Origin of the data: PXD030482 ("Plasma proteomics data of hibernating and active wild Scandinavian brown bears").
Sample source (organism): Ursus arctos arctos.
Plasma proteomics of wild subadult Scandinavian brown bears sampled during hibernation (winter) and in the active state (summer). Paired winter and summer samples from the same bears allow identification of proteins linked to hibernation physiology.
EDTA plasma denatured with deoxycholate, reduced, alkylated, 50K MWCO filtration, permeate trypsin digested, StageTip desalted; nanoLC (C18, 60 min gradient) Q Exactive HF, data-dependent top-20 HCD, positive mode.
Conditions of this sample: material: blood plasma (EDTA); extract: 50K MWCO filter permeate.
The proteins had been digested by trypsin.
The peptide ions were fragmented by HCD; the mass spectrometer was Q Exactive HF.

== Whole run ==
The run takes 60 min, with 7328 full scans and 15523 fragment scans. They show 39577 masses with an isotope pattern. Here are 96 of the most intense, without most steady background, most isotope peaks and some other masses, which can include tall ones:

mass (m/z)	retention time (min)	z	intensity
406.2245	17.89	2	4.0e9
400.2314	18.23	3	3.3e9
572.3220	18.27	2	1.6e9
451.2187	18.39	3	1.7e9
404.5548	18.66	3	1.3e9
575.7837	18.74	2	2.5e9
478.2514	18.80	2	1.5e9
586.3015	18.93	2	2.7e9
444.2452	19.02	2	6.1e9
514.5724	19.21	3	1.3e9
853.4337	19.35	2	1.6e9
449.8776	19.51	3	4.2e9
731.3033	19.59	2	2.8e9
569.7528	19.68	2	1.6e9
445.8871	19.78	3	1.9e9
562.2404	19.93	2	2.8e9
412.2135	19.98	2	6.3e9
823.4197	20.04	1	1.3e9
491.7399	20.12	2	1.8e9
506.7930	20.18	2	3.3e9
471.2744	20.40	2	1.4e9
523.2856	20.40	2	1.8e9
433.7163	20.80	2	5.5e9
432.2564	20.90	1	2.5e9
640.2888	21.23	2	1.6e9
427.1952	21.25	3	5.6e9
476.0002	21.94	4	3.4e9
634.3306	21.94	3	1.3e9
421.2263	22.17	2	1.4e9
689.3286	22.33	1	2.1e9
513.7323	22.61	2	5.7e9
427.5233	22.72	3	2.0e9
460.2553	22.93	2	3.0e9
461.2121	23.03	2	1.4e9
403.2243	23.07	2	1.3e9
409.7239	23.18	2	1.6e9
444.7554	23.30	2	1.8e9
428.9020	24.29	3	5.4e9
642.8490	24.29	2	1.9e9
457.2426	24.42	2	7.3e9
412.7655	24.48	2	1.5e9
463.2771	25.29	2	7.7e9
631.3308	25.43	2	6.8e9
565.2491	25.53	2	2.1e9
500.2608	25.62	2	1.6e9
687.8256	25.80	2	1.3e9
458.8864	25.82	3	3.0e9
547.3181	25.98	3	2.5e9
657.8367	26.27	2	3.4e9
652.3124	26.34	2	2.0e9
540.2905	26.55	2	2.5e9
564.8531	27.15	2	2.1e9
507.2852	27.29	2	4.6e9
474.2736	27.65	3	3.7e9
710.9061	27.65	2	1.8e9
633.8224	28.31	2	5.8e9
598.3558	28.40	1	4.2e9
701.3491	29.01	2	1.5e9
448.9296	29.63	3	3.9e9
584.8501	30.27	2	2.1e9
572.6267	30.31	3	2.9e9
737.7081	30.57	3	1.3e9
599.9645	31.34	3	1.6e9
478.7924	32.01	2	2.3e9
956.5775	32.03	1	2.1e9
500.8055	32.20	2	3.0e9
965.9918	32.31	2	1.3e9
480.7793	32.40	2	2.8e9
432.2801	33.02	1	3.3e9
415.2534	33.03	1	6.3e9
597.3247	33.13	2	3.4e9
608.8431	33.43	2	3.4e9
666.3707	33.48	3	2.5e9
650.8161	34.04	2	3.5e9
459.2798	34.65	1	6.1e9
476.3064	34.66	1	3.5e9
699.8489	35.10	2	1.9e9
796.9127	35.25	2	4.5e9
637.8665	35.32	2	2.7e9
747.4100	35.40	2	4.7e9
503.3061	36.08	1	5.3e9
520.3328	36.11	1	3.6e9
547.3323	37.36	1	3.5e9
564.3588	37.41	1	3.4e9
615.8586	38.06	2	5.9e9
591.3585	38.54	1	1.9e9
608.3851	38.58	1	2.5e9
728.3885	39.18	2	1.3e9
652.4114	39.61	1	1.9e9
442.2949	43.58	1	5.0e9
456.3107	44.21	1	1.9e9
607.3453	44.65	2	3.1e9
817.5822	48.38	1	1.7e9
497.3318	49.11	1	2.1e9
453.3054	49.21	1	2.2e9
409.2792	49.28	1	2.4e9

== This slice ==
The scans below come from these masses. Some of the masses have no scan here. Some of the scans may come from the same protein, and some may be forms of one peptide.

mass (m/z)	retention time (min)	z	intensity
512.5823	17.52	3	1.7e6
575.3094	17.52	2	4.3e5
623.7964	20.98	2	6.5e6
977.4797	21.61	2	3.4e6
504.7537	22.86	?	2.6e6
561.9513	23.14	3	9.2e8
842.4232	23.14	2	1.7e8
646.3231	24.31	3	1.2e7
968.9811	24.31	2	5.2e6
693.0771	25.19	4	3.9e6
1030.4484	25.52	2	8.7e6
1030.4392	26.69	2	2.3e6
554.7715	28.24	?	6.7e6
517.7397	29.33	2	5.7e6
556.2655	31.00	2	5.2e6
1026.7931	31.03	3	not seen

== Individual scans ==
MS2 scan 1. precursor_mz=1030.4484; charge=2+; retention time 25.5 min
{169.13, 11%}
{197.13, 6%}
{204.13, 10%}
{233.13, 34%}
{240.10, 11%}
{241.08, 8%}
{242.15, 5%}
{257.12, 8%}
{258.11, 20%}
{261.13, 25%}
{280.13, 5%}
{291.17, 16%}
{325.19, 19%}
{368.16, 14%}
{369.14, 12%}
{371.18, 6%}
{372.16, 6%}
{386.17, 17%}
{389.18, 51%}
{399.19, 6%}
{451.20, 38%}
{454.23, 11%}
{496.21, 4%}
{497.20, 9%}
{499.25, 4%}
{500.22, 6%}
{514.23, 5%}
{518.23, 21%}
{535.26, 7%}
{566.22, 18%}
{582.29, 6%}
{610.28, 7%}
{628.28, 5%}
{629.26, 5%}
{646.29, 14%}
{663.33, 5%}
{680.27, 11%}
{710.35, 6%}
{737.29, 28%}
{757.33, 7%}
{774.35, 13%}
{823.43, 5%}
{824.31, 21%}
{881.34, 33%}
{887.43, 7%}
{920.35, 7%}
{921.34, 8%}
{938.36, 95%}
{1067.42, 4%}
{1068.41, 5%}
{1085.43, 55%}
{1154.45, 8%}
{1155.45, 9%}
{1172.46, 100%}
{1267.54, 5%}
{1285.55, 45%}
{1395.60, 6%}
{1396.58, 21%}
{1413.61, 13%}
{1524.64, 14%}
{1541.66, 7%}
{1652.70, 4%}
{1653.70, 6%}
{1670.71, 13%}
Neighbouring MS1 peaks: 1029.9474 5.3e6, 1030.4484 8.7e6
Candidates:
1) M[+15.9949]LQEQQLSFGGSGNDC[+57.0215]SGK at M+1 (0.99)
From: Serotransferrin (TF, A0A452RUE7, Ursus americanus)
Labelled peaks:
* 197.13 = b2-CH4SO
* 204.13 = y2
* 233.13 = a2
* 240.10 = internal-QE-H2O
* 242.15 = internal-LQ
* 257.12 = internal-QQ
* 258.11 = internal-QE
* 261.13 = b2
* 291.17 = y3
* 325.19 = b3-CH4SO
* 368.16 = internal-QEQ-H2O
* 371.18 = b3-H2O
* 372.16 = b3-NH3
* 386.17 = internal-QEQ
* 389.18 = b3
* 451.20 = y4
* 454.23 = b4-CH4SO
* 499.25 = internal-LQEQ
* 500.22 = b4-H2O
* 514.23 = internal-QEQQ
* 518.23 = b4
* 566.22 = y5
* 582.29 = b5-CH4SO
* 628.28 = b5-H2O
* 629.26 = b5-NH3
* 646.29 = b5
* 680.27 = y6
* 710.35 = b6-CH4SO
* 737.29 = y7
* 757.33 = b6-NH3
* 774.35 = b6
* 823.43 = b7-CH4SO
* 824.31 = y8
* 881.34 = y9
* 887.43 = b7
* 920.35 = y10-H2O
* 921.34 = y10-NH3
* 938.36 = y10
* 1067.42 = y11-H2O
* 1068.41 = y11-NH3
* 1085.43 = y11
* 1154.45 = y12-H2O
* 1155.45 = y12-NH3
* 1172.46 = y12
* 1267.54 = y13-H2O
* 1285.55 = y13
* 1395.60 = y14-H2O
* 1396.58 = y14-NH3
* 1413.61 = y14
* 1524.64 = y15-NH3
* 1541.66 = y15
* 1652.70 = y16-H2O
* 1653.70 = y16-NH3
* 1670.71 = y16

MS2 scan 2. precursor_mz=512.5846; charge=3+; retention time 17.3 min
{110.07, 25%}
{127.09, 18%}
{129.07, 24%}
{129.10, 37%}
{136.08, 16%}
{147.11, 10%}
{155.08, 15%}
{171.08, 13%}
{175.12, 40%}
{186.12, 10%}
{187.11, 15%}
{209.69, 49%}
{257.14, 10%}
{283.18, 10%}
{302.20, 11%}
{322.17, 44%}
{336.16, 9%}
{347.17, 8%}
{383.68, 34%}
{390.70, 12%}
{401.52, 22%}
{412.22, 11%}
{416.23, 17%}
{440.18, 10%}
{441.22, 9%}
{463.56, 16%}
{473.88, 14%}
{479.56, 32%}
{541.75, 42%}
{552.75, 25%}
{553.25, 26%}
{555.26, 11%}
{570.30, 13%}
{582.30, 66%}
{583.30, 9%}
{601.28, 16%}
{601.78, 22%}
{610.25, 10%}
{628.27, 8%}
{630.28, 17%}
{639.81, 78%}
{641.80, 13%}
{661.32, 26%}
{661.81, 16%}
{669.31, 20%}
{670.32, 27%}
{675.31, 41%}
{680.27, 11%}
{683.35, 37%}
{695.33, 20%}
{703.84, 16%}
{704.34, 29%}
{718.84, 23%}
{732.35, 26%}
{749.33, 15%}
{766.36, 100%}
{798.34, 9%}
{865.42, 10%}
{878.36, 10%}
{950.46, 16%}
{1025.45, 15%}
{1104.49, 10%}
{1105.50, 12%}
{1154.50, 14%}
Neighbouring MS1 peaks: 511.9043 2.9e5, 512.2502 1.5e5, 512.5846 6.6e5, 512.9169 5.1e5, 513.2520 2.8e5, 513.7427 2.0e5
Candidates:
1) VPGKEC[+57.0215]VPNNHER (0.99)
From: Serotransferrin (TF, A0A452RUE7, Ursus americanus)
Labelled peaks:
* 110.07 = imm H
* 175.12 = y1
* 283.18 = internal-PGK
* 336.16 = b6^2
* 383.68 = y6^2
* 412.22 = internal-PGKE
* 441.22 = y3
* 479.56 = y12^3
* 641.80 = y10^2
* 669.31 = y5
* 670.32 = y11^2
* 718.84 = y12^2
* 749.33 = y6-NH3
* 766.36 = y6
* 865.42 = y7
* 1025.45 = y8
* 1154.50 = y9

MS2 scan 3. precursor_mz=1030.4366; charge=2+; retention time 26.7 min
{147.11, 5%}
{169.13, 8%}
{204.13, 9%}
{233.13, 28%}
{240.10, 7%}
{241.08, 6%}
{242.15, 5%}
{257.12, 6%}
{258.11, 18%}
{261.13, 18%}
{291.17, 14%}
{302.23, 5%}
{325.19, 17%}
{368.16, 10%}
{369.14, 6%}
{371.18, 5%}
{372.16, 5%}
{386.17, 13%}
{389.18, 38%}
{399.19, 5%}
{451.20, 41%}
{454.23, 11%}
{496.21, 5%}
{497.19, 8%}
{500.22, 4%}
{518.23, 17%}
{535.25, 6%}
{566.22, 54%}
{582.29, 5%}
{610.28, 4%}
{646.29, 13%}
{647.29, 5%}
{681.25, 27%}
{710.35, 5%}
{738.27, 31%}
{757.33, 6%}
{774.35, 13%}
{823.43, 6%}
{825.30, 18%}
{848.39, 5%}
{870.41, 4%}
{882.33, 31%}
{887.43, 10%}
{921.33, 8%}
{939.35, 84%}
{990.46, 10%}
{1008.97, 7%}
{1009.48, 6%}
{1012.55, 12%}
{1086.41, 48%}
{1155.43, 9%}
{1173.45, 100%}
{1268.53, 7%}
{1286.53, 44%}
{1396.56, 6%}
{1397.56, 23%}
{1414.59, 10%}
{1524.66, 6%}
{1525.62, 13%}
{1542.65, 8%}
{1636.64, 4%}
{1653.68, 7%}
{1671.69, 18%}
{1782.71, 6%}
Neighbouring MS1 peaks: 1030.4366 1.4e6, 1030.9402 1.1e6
Candidates:
1) M[+15.9949]LQEQQLSFGGSGN[+0.9840]DC[+57.0215]SGK (0.99)
From: Serotransferrin (TF, A0A452RUE7, Ursus americanus)
Labelled peaks:
* 147.11 = y1
* 204.13 = y2
* 233.13 = a2
* 240.10 = internal-QE-H2O
* 242.15 = internal-LQ
* 257.12 = internal-QQ
* 258.11 = internal-QE
* 261.13 = b2
* 291.17 = y3
* 325.19 = b3-CH4SO
* 368.16 = internal-QEQ-H2O
* 372.16 = b3-NH3
* 386.17 = internal-QEQ
* 389.18 = b3
* 451.20 = y4
* 454.23 = b4-CH4SO
* 500.22 = b4-H2O
* 518.23 = b4
* 566.22 = y5
* 582.29 = b5-CH4SO
* 646.29 = b5
* 681.25 = y6
* 710.35 = b6-CH4SO
* 738.27 = y7
* 774.35 = b6
* 823.43 = b7-CH4SO
* 825.30 = y8
* 870.41 = b7-NH3
* 882.33 = y9
* 887.43 = b7
* 921.33 = y10-H2O
* 939.35 = y10
* 1086.41 = y11
* 1155.43 = y12-H2O
* 1173.45 = y12
* 1268.53 = y13-H2O
* 1286.53 = y13
* 1397.56 = y14-NH3
* 1414.59 = y14
* 1525.62 = y15-NH3
* 1542.65 = y15
* 1653.68 = y16-H2O
* 1671.69 = y16

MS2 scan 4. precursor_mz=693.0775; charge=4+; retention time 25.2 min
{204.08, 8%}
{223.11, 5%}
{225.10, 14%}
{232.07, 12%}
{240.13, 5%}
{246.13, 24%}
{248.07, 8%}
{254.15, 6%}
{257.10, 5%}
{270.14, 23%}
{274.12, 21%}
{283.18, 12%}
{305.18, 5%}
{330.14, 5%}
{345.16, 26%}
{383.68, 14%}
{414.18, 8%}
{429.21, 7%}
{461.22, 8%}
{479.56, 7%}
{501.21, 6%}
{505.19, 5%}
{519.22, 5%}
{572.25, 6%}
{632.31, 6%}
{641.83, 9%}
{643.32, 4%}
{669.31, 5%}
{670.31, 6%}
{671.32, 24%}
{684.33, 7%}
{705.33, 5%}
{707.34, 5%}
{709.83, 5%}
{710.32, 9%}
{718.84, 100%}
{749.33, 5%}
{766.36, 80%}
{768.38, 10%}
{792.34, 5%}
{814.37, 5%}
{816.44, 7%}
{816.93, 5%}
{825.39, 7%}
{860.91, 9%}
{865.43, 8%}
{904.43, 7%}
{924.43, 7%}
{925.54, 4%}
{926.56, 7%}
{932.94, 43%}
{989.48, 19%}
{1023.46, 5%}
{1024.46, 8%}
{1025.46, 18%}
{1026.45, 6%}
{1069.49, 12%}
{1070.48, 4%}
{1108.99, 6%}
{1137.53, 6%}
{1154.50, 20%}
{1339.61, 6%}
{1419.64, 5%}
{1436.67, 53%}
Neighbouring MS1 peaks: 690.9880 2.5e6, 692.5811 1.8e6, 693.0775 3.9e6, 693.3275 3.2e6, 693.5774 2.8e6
Against scan 2, this peptide measures about 1233.55 Da heavier. The peaks in common include that scan's y6, y6^2, y7, y8, y9, y11^2, y12^2 and y12^3.
Candidates:
1) SSLC[+57.0215]ALC[+57.0215]IGSANVPGKEC[+57.0215]VPNNHER (0.99)
From: Serotransferrin (TF, A0A452RUE7, Ursus americanus)
Labelled peaks:
* 204.08 = internal-C[+57.0215]A-CO
* 232.07 = internal-C[+57.0215]A
* 246.13 = internal-LC[+57.0215]-CO
* 254.15 = internal-VPG
* 270.14 = b3-H2O
* 274.12 = internal-LC[+57.0215]
* 283.18 = internal-PGK
* 330.14 = internal-GSAN
* 345.16 = internal-LC[+57.0215]A
* 383.68 = y6^2
* 479.56 = y12^3
* 501.21 = b5-H2O
* 505.19 = internal-C[+57.0215]ALC[+57.0215]
* 519.22 = b5
* 572.25 = internal-PGKEC[+57.0215]
* 632.31 = b6
* 669.31 = y5
* 670.31 = y11^2
* 671.32 = y24^4
* 709.83 = y12-H2O^2
* 710.32 = y12-NH3^2
* 718.84 = y12^2
* 749.33 = y6-NH3
* 766.36 = y6
* 768.38 = y13^2
* 792.34 = b7
* 825.39 = y14^2
* 860.91 = y15^2
* 865.43 = y7
* 904.43 = y16^2
* 924.43 = y17-NH3^2
* 932.94 = y17^2
* 989.48 = y18^2
* 1025.46 = y8
* 1069.49 = y19^2
* 1154.50 = y9
* 1339.61 = y11
* 1419.64 = y12-NH3
* 1436.67 = y12

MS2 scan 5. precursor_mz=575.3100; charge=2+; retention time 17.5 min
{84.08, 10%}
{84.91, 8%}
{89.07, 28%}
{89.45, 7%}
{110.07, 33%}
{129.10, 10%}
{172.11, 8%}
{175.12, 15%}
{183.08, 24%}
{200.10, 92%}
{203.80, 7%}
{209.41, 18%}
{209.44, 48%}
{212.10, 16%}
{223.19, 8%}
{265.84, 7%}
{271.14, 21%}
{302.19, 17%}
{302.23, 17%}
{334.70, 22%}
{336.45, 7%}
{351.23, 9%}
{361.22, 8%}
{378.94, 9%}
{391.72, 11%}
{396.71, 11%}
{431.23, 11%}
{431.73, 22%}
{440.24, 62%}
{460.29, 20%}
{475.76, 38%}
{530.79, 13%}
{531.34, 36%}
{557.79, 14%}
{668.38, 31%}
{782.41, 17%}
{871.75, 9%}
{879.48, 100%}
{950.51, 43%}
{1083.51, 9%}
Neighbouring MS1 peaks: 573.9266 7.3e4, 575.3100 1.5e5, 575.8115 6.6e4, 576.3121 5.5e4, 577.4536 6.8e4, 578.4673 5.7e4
Candidates:
1) AQAPNHAVVSR (0.99)
From: Serotransferrin (TF, A0A452RUE7, Ursus americanus)
Labelled peaks:
* 110.07 = imm H
* 172.11 = a2
* 175.12 = y1
* 183.08 = b2-NH3
* 200.10 = b2
* 212.10 = internal-PN
* 271.14 = b3
* 334.70 = y6^2
* 361.22 = y3
* 391.72 = y7^2
* 431.23 = y8-H2O^2
* 431.73 = y8-NH3^2
* 440.24 = y8^2
* 460.29 = y4
* 475.76 = y9^2
* 530.79 = y10-H2O^2
* 668.38 = y6
* 879.48 = y8
* 950.51 = y9

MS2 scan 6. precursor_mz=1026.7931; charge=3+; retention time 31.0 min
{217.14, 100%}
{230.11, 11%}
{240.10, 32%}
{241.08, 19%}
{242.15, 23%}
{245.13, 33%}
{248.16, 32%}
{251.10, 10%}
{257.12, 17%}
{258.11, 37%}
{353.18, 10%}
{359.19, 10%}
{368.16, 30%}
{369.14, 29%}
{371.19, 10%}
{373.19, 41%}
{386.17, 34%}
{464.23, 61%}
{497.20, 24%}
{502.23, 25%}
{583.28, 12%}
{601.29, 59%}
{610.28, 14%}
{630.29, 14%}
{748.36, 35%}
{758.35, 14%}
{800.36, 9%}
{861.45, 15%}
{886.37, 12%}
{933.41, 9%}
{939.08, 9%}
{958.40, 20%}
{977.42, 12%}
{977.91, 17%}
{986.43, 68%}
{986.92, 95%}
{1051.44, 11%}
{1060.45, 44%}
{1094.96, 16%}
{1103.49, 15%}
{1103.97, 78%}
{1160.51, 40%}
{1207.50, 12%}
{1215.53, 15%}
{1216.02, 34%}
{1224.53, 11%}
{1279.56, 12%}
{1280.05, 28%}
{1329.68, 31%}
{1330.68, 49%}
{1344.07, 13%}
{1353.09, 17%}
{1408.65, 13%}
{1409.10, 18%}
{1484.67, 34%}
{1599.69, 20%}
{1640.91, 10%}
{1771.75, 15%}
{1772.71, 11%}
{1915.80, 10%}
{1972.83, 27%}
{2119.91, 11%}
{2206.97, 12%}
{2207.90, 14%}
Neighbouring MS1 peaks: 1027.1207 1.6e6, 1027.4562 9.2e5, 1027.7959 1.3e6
Candidates:
1) MLQEQQLSFGGSGNDCSGKFCLFHSETK (0.90)
From: Serotransferrin (TF, A0A452RUE7, Ursus americanus)
Labelled peaks:
* 217.14 = a2
* 245.13 = b2
* 248.16 = y2
* 353.18 = internal-LQE-H2O
* 359.19 = y3-H2O
* 368.16 = internal-QEQ-H2O
* 371.19 = internal-LQE
* 373.19 = b3
* 386.17 = internal-QEQ
* 464.23 = y4
* 502.23 = b4
* 583.28 = y5-H2O
* 601.29 = y5
* 630.29 = b5
* 748.36 = y6
* 758.35 = b6
* 861.45 = y7

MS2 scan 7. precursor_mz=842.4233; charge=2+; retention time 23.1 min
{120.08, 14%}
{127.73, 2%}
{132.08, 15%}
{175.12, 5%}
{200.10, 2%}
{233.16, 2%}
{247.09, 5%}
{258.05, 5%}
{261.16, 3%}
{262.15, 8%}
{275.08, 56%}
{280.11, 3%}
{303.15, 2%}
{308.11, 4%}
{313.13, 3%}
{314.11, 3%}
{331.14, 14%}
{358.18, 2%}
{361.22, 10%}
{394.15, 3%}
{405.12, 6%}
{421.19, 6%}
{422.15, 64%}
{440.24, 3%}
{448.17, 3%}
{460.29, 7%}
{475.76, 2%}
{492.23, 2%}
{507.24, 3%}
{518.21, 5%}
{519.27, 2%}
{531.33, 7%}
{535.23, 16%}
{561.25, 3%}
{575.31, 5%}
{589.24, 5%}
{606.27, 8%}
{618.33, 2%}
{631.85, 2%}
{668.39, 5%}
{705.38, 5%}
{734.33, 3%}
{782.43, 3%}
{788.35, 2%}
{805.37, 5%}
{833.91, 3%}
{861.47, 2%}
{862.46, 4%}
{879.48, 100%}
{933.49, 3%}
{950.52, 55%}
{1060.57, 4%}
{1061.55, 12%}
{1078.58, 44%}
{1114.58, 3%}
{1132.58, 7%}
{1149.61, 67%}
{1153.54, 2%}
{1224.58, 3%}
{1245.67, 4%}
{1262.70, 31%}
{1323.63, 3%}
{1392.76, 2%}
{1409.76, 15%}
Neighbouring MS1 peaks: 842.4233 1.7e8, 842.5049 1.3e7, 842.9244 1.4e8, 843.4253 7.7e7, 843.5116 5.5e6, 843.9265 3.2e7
Compared with scan 5, this peptide measures about 534.23 Da heavier. The peaks in common include that scan's y1, y3, y4, y6, y8, y8^2, y9 and y9^2. Moved by the same mass: that scan's b2 to 734.33 (b6 here), b3 to 805.37 (b7 here).
Candidates:
1) NC[+57.0215]FLAQAPNHAVVSR (0.99)
From: Serotransferrin (TF, A0A452RUE7, Ursus americanus)
Labelled peaks:
* 120.08 = imm F
* 175.12 = y1
* 200.10 = internal-AQ
* 233.16 = internal-FL-CO
* 247.09 = a2
* 258.05 = b2-NH3
* 261.16 = internal-FL
* 262.15 = y2
* 275.08 = b2
* 280.11 = internal-C[+57.0215]F-CO
* 308.11 = internal-C[+57.0215]F
* 361.22 = y3
* 394.15 = a3
* 405.12 = b3-NH3
* 421.19 = internal-C[+57.0215]FL
* 422.15 = b3
* 440.24 = y8^2
* 460.29 = y4
* 475.76 = y9^2
* 492.23 = internal-C[+57.0215]FLA
* 507.24 = a4
* 518.21 = b4-NH3
* 519.27 = internal-PNHAV
* 535.23 = b4
* 575.31 = y11^2
* 589.24 = b5-NH3
* 606.27 = b5
* 618.33 = internal-PNHAVV
* 631.85 = y12^2
* 668.39 = y6
* 705.38 = y13^2
* 734.33 = b6
* 782.43 = y7
* 805.37 = b7
* 833.91 = parent-NH3^2
* 861.47 = y8-H2O
* 862.46 = y8-NH3
* 879.48 = y8
* 933.49 = y9-NH3
* 950.52 = y9
* 1060.57 = y10-H2O
* 1061.55 = y10-NH3
* 1078.58 = y10
* 1132.58 = y11-NH3
* 1149.61 = y11
* 1245.67 = y12-NH3
* 1262.70 = y12
* 1323.63 = b12
* 1409.76 = y13

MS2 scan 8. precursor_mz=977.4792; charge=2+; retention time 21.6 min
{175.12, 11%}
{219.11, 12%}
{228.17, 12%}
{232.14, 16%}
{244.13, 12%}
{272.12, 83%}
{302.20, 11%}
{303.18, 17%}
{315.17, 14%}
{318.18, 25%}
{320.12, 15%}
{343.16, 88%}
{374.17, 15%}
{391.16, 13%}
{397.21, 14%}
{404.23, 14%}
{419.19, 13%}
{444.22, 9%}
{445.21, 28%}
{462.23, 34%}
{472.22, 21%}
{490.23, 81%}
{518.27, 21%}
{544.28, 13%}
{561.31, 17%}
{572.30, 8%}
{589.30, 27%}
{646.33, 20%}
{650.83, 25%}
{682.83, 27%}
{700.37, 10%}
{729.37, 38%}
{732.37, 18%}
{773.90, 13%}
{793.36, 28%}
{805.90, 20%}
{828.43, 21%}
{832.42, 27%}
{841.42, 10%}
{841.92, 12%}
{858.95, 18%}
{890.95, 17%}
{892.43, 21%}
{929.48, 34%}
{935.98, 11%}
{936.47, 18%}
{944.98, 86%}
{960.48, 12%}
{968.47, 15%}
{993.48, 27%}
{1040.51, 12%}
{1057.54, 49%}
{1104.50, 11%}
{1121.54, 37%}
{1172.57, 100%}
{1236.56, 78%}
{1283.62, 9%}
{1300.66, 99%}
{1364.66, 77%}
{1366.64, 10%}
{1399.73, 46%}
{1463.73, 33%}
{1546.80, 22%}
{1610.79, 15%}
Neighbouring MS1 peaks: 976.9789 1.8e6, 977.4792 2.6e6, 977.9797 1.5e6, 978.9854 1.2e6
Candidates:
1) GDVAFVKDQTVM[+15.9949]QNTAGR at M+1 (0.99)
From: Serotransferrin (TF, A0A452RUE7, Ursus americanus)
Labelled peaks:
* 175.12 = y1
* 219.11 = internal-AF
* 228.17 = internal-VK
* 232.14 = y2
* 244.13 = a3
* 272.12 = b3
* 303.18 = y3
* 315.17 = a4
* 318.18 = internal-VAF
* 343.16 = b4
* 404.23 = y4
* 462.23 = a5
* 472.22 = b5-H2O
* 490.23 = b5
* 518.27 = y5
* 561.31 = a6
* 589.30 = b6
* 646.33 = y6
* 650.83 = y12-CH4SO^2
* 682.83 = y12^2
* 700.37 = b7-NH3
* 729.37 = y7-CH4SO
* 732.37 = y13^2
* 773.90 = y14-CH4SO^2
* 793.36 = y7
* 805.90 = y14^2
* 828.43 = y8-CH4SO
* 832.42 = b8
* 841.42 = y15^2
* 841.92 = y15^2 iso1
* 858.95 = y16-CH4SO^2
* 890.95 = y16^2
* 892.43 = y8
* 929.48 = y9-CH4SO
* 944.98 = parent-CH4SO^2
* 960.48 = b9
* 968.47 = parent-NH3^2
* 993.48 = y9
* 1057.54 = y10-CH4SO
* 1104.50 = y10-NH3
* 1121.54 = y10
* 1172.57 = y11-CH4SO
* 1236.56 = y11
* 1300.66 = y12-CH4SO
* 1364.66 = y12
* 1399.73 = y13-CH4SO
* 1463.73 = y13
* 1546.80 = y14-CH4SO
* 1610.79 = y14

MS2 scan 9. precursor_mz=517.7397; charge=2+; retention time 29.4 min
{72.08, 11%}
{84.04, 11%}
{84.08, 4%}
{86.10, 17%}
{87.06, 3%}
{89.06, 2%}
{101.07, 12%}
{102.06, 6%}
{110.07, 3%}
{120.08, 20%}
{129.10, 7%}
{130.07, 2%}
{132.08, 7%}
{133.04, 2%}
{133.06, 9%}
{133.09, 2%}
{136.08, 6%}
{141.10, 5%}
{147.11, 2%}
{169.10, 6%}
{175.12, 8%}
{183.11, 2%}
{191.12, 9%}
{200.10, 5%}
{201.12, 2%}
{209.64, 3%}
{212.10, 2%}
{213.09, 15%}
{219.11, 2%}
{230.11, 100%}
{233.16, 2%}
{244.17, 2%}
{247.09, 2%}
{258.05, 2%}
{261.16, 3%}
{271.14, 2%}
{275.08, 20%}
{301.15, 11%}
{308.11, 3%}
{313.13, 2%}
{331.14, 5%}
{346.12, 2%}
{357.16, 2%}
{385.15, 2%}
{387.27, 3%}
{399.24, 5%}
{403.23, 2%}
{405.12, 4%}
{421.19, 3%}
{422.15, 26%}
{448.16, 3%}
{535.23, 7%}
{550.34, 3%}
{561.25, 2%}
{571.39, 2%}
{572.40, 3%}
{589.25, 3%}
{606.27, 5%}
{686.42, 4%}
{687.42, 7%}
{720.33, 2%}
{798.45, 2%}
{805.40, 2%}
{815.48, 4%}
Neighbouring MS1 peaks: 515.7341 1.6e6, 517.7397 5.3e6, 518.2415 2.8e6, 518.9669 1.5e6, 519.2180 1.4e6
Against scan 7, the neutral mass is about 649.37 Da lighter. Recurring here: that scan's b2, b3, b4 and b5. Shifted by that mass: scan 7's y7 to 133.06 (y1 here), y8 to 230.11 (y2 here), y9 to 301.15 (y3 here).
Candidates:
1) NC[+57.0215]FLAQAPN (0.99)
From: Serotransferrin (TF, A0A452RUE7, Ursus americanus)
Labelled peaks:
* 84.04 = imm Q-NH3
* 86.10 = imm L/I
* 87.06 = a1
* 101.07 = imm Q
* 120.08 = imm F
* 133.04 = imm C(cam)
* 133.06 = y1
* 141.10 = internal-AP-CO
* 169.10 = internal-AP
* 200.10 = internal-AQ
* 212.10 = y2-H2O
* 213.09 = y2-NH3
* 230.11 = y2
* 233.16 = internal-FL-CO
* 247.09 = a2
* 258.05 = b2-NH3
* 261.16 = internal-FL
* 271.14 = internal-AQA
* 275.08 = b2
* 301.15 = y3
* 308.11 = internal-C[+57.0215]F
* 405.12 = b3-NH3
* 421.19 = internal-C[+57.0215]FL
* 422.15 = b3
* 535.23 = b4
* 589.25 = b5-NH3
* 606.27 = b5

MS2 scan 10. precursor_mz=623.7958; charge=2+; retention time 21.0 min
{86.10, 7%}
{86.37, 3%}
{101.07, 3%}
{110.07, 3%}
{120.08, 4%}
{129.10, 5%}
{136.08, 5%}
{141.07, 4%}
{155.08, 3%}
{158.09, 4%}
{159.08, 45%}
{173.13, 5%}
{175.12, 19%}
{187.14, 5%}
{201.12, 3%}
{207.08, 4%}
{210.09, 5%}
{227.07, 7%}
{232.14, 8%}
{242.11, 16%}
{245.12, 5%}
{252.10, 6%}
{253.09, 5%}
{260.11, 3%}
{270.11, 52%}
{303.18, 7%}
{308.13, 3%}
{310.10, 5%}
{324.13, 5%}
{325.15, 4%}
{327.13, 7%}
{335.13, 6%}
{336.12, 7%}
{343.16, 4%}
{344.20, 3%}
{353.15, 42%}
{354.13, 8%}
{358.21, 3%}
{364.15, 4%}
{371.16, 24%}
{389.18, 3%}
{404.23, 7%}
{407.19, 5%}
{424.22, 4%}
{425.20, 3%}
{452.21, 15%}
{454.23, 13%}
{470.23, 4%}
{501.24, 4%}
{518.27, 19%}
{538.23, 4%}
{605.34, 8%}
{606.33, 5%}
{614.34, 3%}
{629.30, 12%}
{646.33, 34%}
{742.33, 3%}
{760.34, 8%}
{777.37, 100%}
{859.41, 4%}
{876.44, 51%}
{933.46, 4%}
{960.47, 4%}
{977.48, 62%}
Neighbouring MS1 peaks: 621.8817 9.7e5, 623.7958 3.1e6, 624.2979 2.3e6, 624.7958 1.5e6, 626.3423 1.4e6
Candidates:
1) [+26.0157]-DQTVMQNTAGR (0.80)
From: Serotransferrin (TF, A0A452RUE7, Ursus americanus), if the peptide is right
Labelled peaks:
* 101.07 = imm Q
* 158.09 = y1-NH3
* 173.13 = internal-TV-CO
* 175.12 = y1
* 201.12 = internal-TV
* 232.14 = y2
* 242.11 = a2
* 252.10 = b2-H2O
* 260.11 = internal-MQ
* 270.11 = b2
* 303.18 = y3
* 343.16 = a3
* 353.15 = b3-H2O
* 354.13 = b3-NH3
* 371.16 = b3
* 389.18 = y7^2
* 404.23 = y4
* 452.21 = b4-H2O
* 470.23 = b4
* 501.24 = y5-NH3
* 518.27 = y5
* 629.30 = y6-NH3
* 646.33 = y6
* 760.34 = y7-NH3
* 777.37 = y7
* 859.41 = y8-NH3
* 876.44 = y8
* 960.47 = y9-NH3
* 977.48 = y9

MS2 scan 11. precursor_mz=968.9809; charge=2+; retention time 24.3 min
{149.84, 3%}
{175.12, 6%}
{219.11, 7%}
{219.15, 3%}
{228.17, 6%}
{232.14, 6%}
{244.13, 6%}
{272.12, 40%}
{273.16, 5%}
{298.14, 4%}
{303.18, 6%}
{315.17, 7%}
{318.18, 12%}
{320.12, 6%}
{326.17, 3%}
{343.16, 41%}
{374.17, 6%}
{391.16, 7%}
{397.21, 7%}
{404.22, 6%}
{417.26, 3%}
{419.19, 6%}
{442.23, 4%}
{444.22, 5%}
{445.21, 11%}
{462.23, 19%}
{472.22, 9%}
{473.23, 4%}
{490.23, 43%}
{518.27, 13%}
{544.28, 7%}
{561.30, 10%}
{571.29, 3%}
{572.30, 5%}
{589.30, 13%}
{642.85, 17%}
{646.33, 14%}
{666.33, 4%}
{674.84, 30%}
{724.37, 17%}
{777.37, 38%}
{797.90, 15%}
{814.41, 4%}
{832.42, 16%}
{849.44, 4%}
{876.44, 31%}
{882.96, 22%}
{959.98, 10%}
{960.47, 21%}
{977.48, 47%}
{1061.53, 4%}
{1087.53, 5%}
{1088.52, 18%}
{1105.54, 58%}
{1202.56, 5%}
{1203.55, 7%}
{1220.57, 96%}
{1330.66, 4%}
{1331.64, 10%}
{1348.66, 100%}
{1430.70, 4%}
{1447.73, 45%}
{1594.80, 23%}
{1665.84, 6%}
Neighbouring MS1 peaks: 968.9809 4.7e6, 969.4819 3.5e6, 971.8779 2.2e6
Candidates:
1) GDVAFVKDQTVMQNTAGR (0.99)
From: Serotransferrin (TF, A0A452RUE7, Ursus americanus)
Labelled peaks:
* 175.12 = y1
* 219.11 = internal-AF
* 228.17 = internal-VK
* 232.14 = y2
* 244.13 = a3
* 272.12 = b3
* 303.18 = y3
* 315.17 = a4
* 318.18 = internal-VAF
* 343.16 = b4
* 404.22 = y4
* 462.23 = a5
* 472.22 = b5-H2O
* 473.23 = internal-KDQT
* 490.23 = b5
* 518.27 = y5
* 561.30 = a6
* 571.29 = b6-H2O
* 589.30 = b6
* 646.33 = y6
* 666.33 = y12-NH3^2
* 674.84 = y12^2
* 724.37 = y13^2
* 777.37 = y7
* 797.90 = y14^2
* 814.41 = b8-H2O
* 832.42 = b8
* 876.44 = y8
* 882.96 = y16^2
* 959.98 = parent-H2O^2
* 960.47 = b9
* 977.48 = y9
* 1061.53 = b10
* 1087.53 = y10-H2O
* 1088.52 = y10-NH3
* 1105.54 = y10
* 1202.56 = y11-H2O
* 1203.55 = y11-NH3
* 1220.57 = y11
* 1330.66 = y12-H2O
* 1331.64 = y12-NH3
* 1348.66 = y12
* 1430.70 = y13-NH3
* 1447.73 = y13
* 1594.80 = y14
* 1665.84 = y15

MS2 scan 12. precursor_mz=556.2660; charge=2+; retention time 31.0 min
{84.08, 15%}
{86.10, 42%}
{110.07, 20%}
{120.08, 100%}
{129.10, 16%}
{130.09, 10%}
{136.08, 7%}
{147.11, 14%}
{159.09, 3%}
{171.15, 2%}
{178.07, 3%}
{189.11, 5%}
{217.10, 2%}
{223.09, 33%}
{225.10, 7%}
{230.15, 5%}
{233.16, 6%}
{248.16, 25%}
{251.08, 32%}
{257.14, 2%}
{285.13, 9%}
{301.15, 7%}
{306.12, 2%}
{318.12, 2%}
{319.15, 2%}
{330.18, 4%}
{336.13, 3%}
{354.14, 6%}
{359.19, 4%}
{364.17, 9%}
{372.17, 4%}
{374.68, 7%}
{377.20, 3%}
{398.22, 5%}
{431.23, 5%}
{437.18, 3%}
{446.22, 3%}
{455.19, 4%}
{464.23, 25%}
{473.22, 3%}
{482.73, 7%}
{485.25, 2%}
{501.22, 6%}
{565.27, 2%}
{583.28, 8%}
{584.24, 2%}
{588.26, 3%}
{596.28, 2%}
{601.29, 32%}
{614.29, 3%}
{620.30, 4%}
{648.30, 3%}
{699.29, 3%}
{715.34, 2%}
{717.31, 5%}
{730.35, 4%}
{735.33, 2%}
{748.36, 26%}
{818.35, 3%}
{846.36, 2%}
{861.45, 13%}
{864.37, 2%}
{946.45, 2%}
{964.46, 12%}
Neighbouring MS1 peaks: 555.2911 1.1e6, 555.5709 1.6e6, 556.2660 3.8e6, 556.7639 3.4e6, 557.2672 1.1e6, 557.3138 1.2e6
Against scan 6, the neutral mass is about 1966.84 Da lighter. Shared peaks include that scan's y2, y4, y5, y6 and y7.
Candidates:
1) FCLFHSETK (0.99)
From: Serotransferrin (TF, A0A452RUE7, Ursus americanus)
Labelled peaks:
* 84.08 = imm K-NH3
* 86.10 = imm L/I
* 110.07 = imm H
* 120.08 = imm F
* 129.10 = y1-H2O
* 130.09 = y1-NH3
* 147.11 = y1
* 189.11 = internal-CL-CO
* 217.10 = internal-CL
* 223.09 = a2
* 225.10 = internal-HS
* 230.15 = y2-H2O
* 248.16 = y2
* 251.08 = b2
* 257.14 = internal-FH-CO
* 285.13 = internal-FH
* 301.15 = y5^2
* 336.13 = internal-HSE-H2O
* 354.14 = internal-HSE
* 359.19 = y3-H2O
* 364.17 = b3
* 372.17 = internal-FHS
* 374.68 = y6^2
* 377.20 = y3
* 398.22 = internal-LFH
* 431.23 = y7^2
* 446.22 = y4-H2O
* 455.19 = internal-HSET
* 464.23 = y4
* 482.73 = y8^2
* 485.25 = internal-LFHS
* 583.28 = y5-H2O
* 601.29 = y5
* 620.30 = a5
* 648.30 = b5
* 730.35 = y6-H2O
* 735.33 = b6
* 748.36 = y6
* 846.36 = b7-H2O
* 861.45 = y7
* 864.37 = b7
* 946.45 = y8-H2O
* 964.46 = y8

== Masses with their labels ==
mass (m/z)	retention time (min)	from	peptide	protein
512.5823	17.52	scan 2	VPGKEC[+57.0215]VPNNHER	Serotransferrin (A0A452RUE7)
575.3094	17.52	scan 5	AQAPNHAVVSR	Serotransferrin (A0A452RUE7)
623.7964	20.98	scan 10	[+26.0157]-DQTVMQNTAGR (uncertain)	Serotransferrin (A0A452RUE7), if the peptide is right
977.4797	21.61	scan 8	GDVAFVKDQTVM[+15.9949]QNTAGR at M+1	Serotransferrin (A0A452RUE7)
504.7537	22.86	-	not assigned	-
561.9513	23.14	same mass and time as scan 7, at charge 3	NC[+57.0215]FLAQAPNHAVVSR	Serotransferrin (A0A452RUE7)
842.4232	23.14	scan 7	NC[+57.0215]FLAQAPNHAVVSR	Serotransferrin (A0A452RUE7)
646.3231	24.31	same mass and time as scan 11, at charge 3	GDVAFVKDQTVMQNTAGR	Serotransferrin (A0A452RUE7)
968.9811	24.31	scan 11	GDVAFVKDQTVMQNTAGR	Serotransferrin (A0A452RUE7)
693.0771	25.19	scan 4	SSLC[+57.0215]ALC[+57.0215]IGSANVPGKEC[+57.0215]VPNNHER	Serotransferrin (A0A452RUE7)
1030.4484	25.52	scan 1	M[+15.9949]LQEQQLSFGGSGNDC[+57.0215]SGK at M+1	Serotransferrin (A0A452RUE7)
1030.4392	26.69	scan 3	M[+15.9949]LQEQQLSFGGSGN[+0.9840]DC[+57.0215]SGK	Serotransferrin (A0A452RUE7)
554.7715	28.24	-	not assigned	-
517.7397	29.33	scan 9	NC[+57.0215]FLAQAPN	Serotransferrin (A0A452RUE7)
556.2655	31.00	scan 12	FCLFHSETK	Serotransferrin (A0A452RUE7)
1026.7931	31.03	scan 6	MLQEQQLSFGGSGNDCSGKFCLFHSETK	Serotransferrin (A0A452RUE7)

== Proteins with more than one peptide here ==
- Scans 1, 2, 3, 4, 5, 6, 7, 8, 9, 11 and 12: 9 peptides of Serotransferrin (TF, A0A452RUE7, Ursus americanus). These scans cover residues 519-543, 558-575, 606-620 and 630-657 of its 709 residues. Scan 10 may belong here too.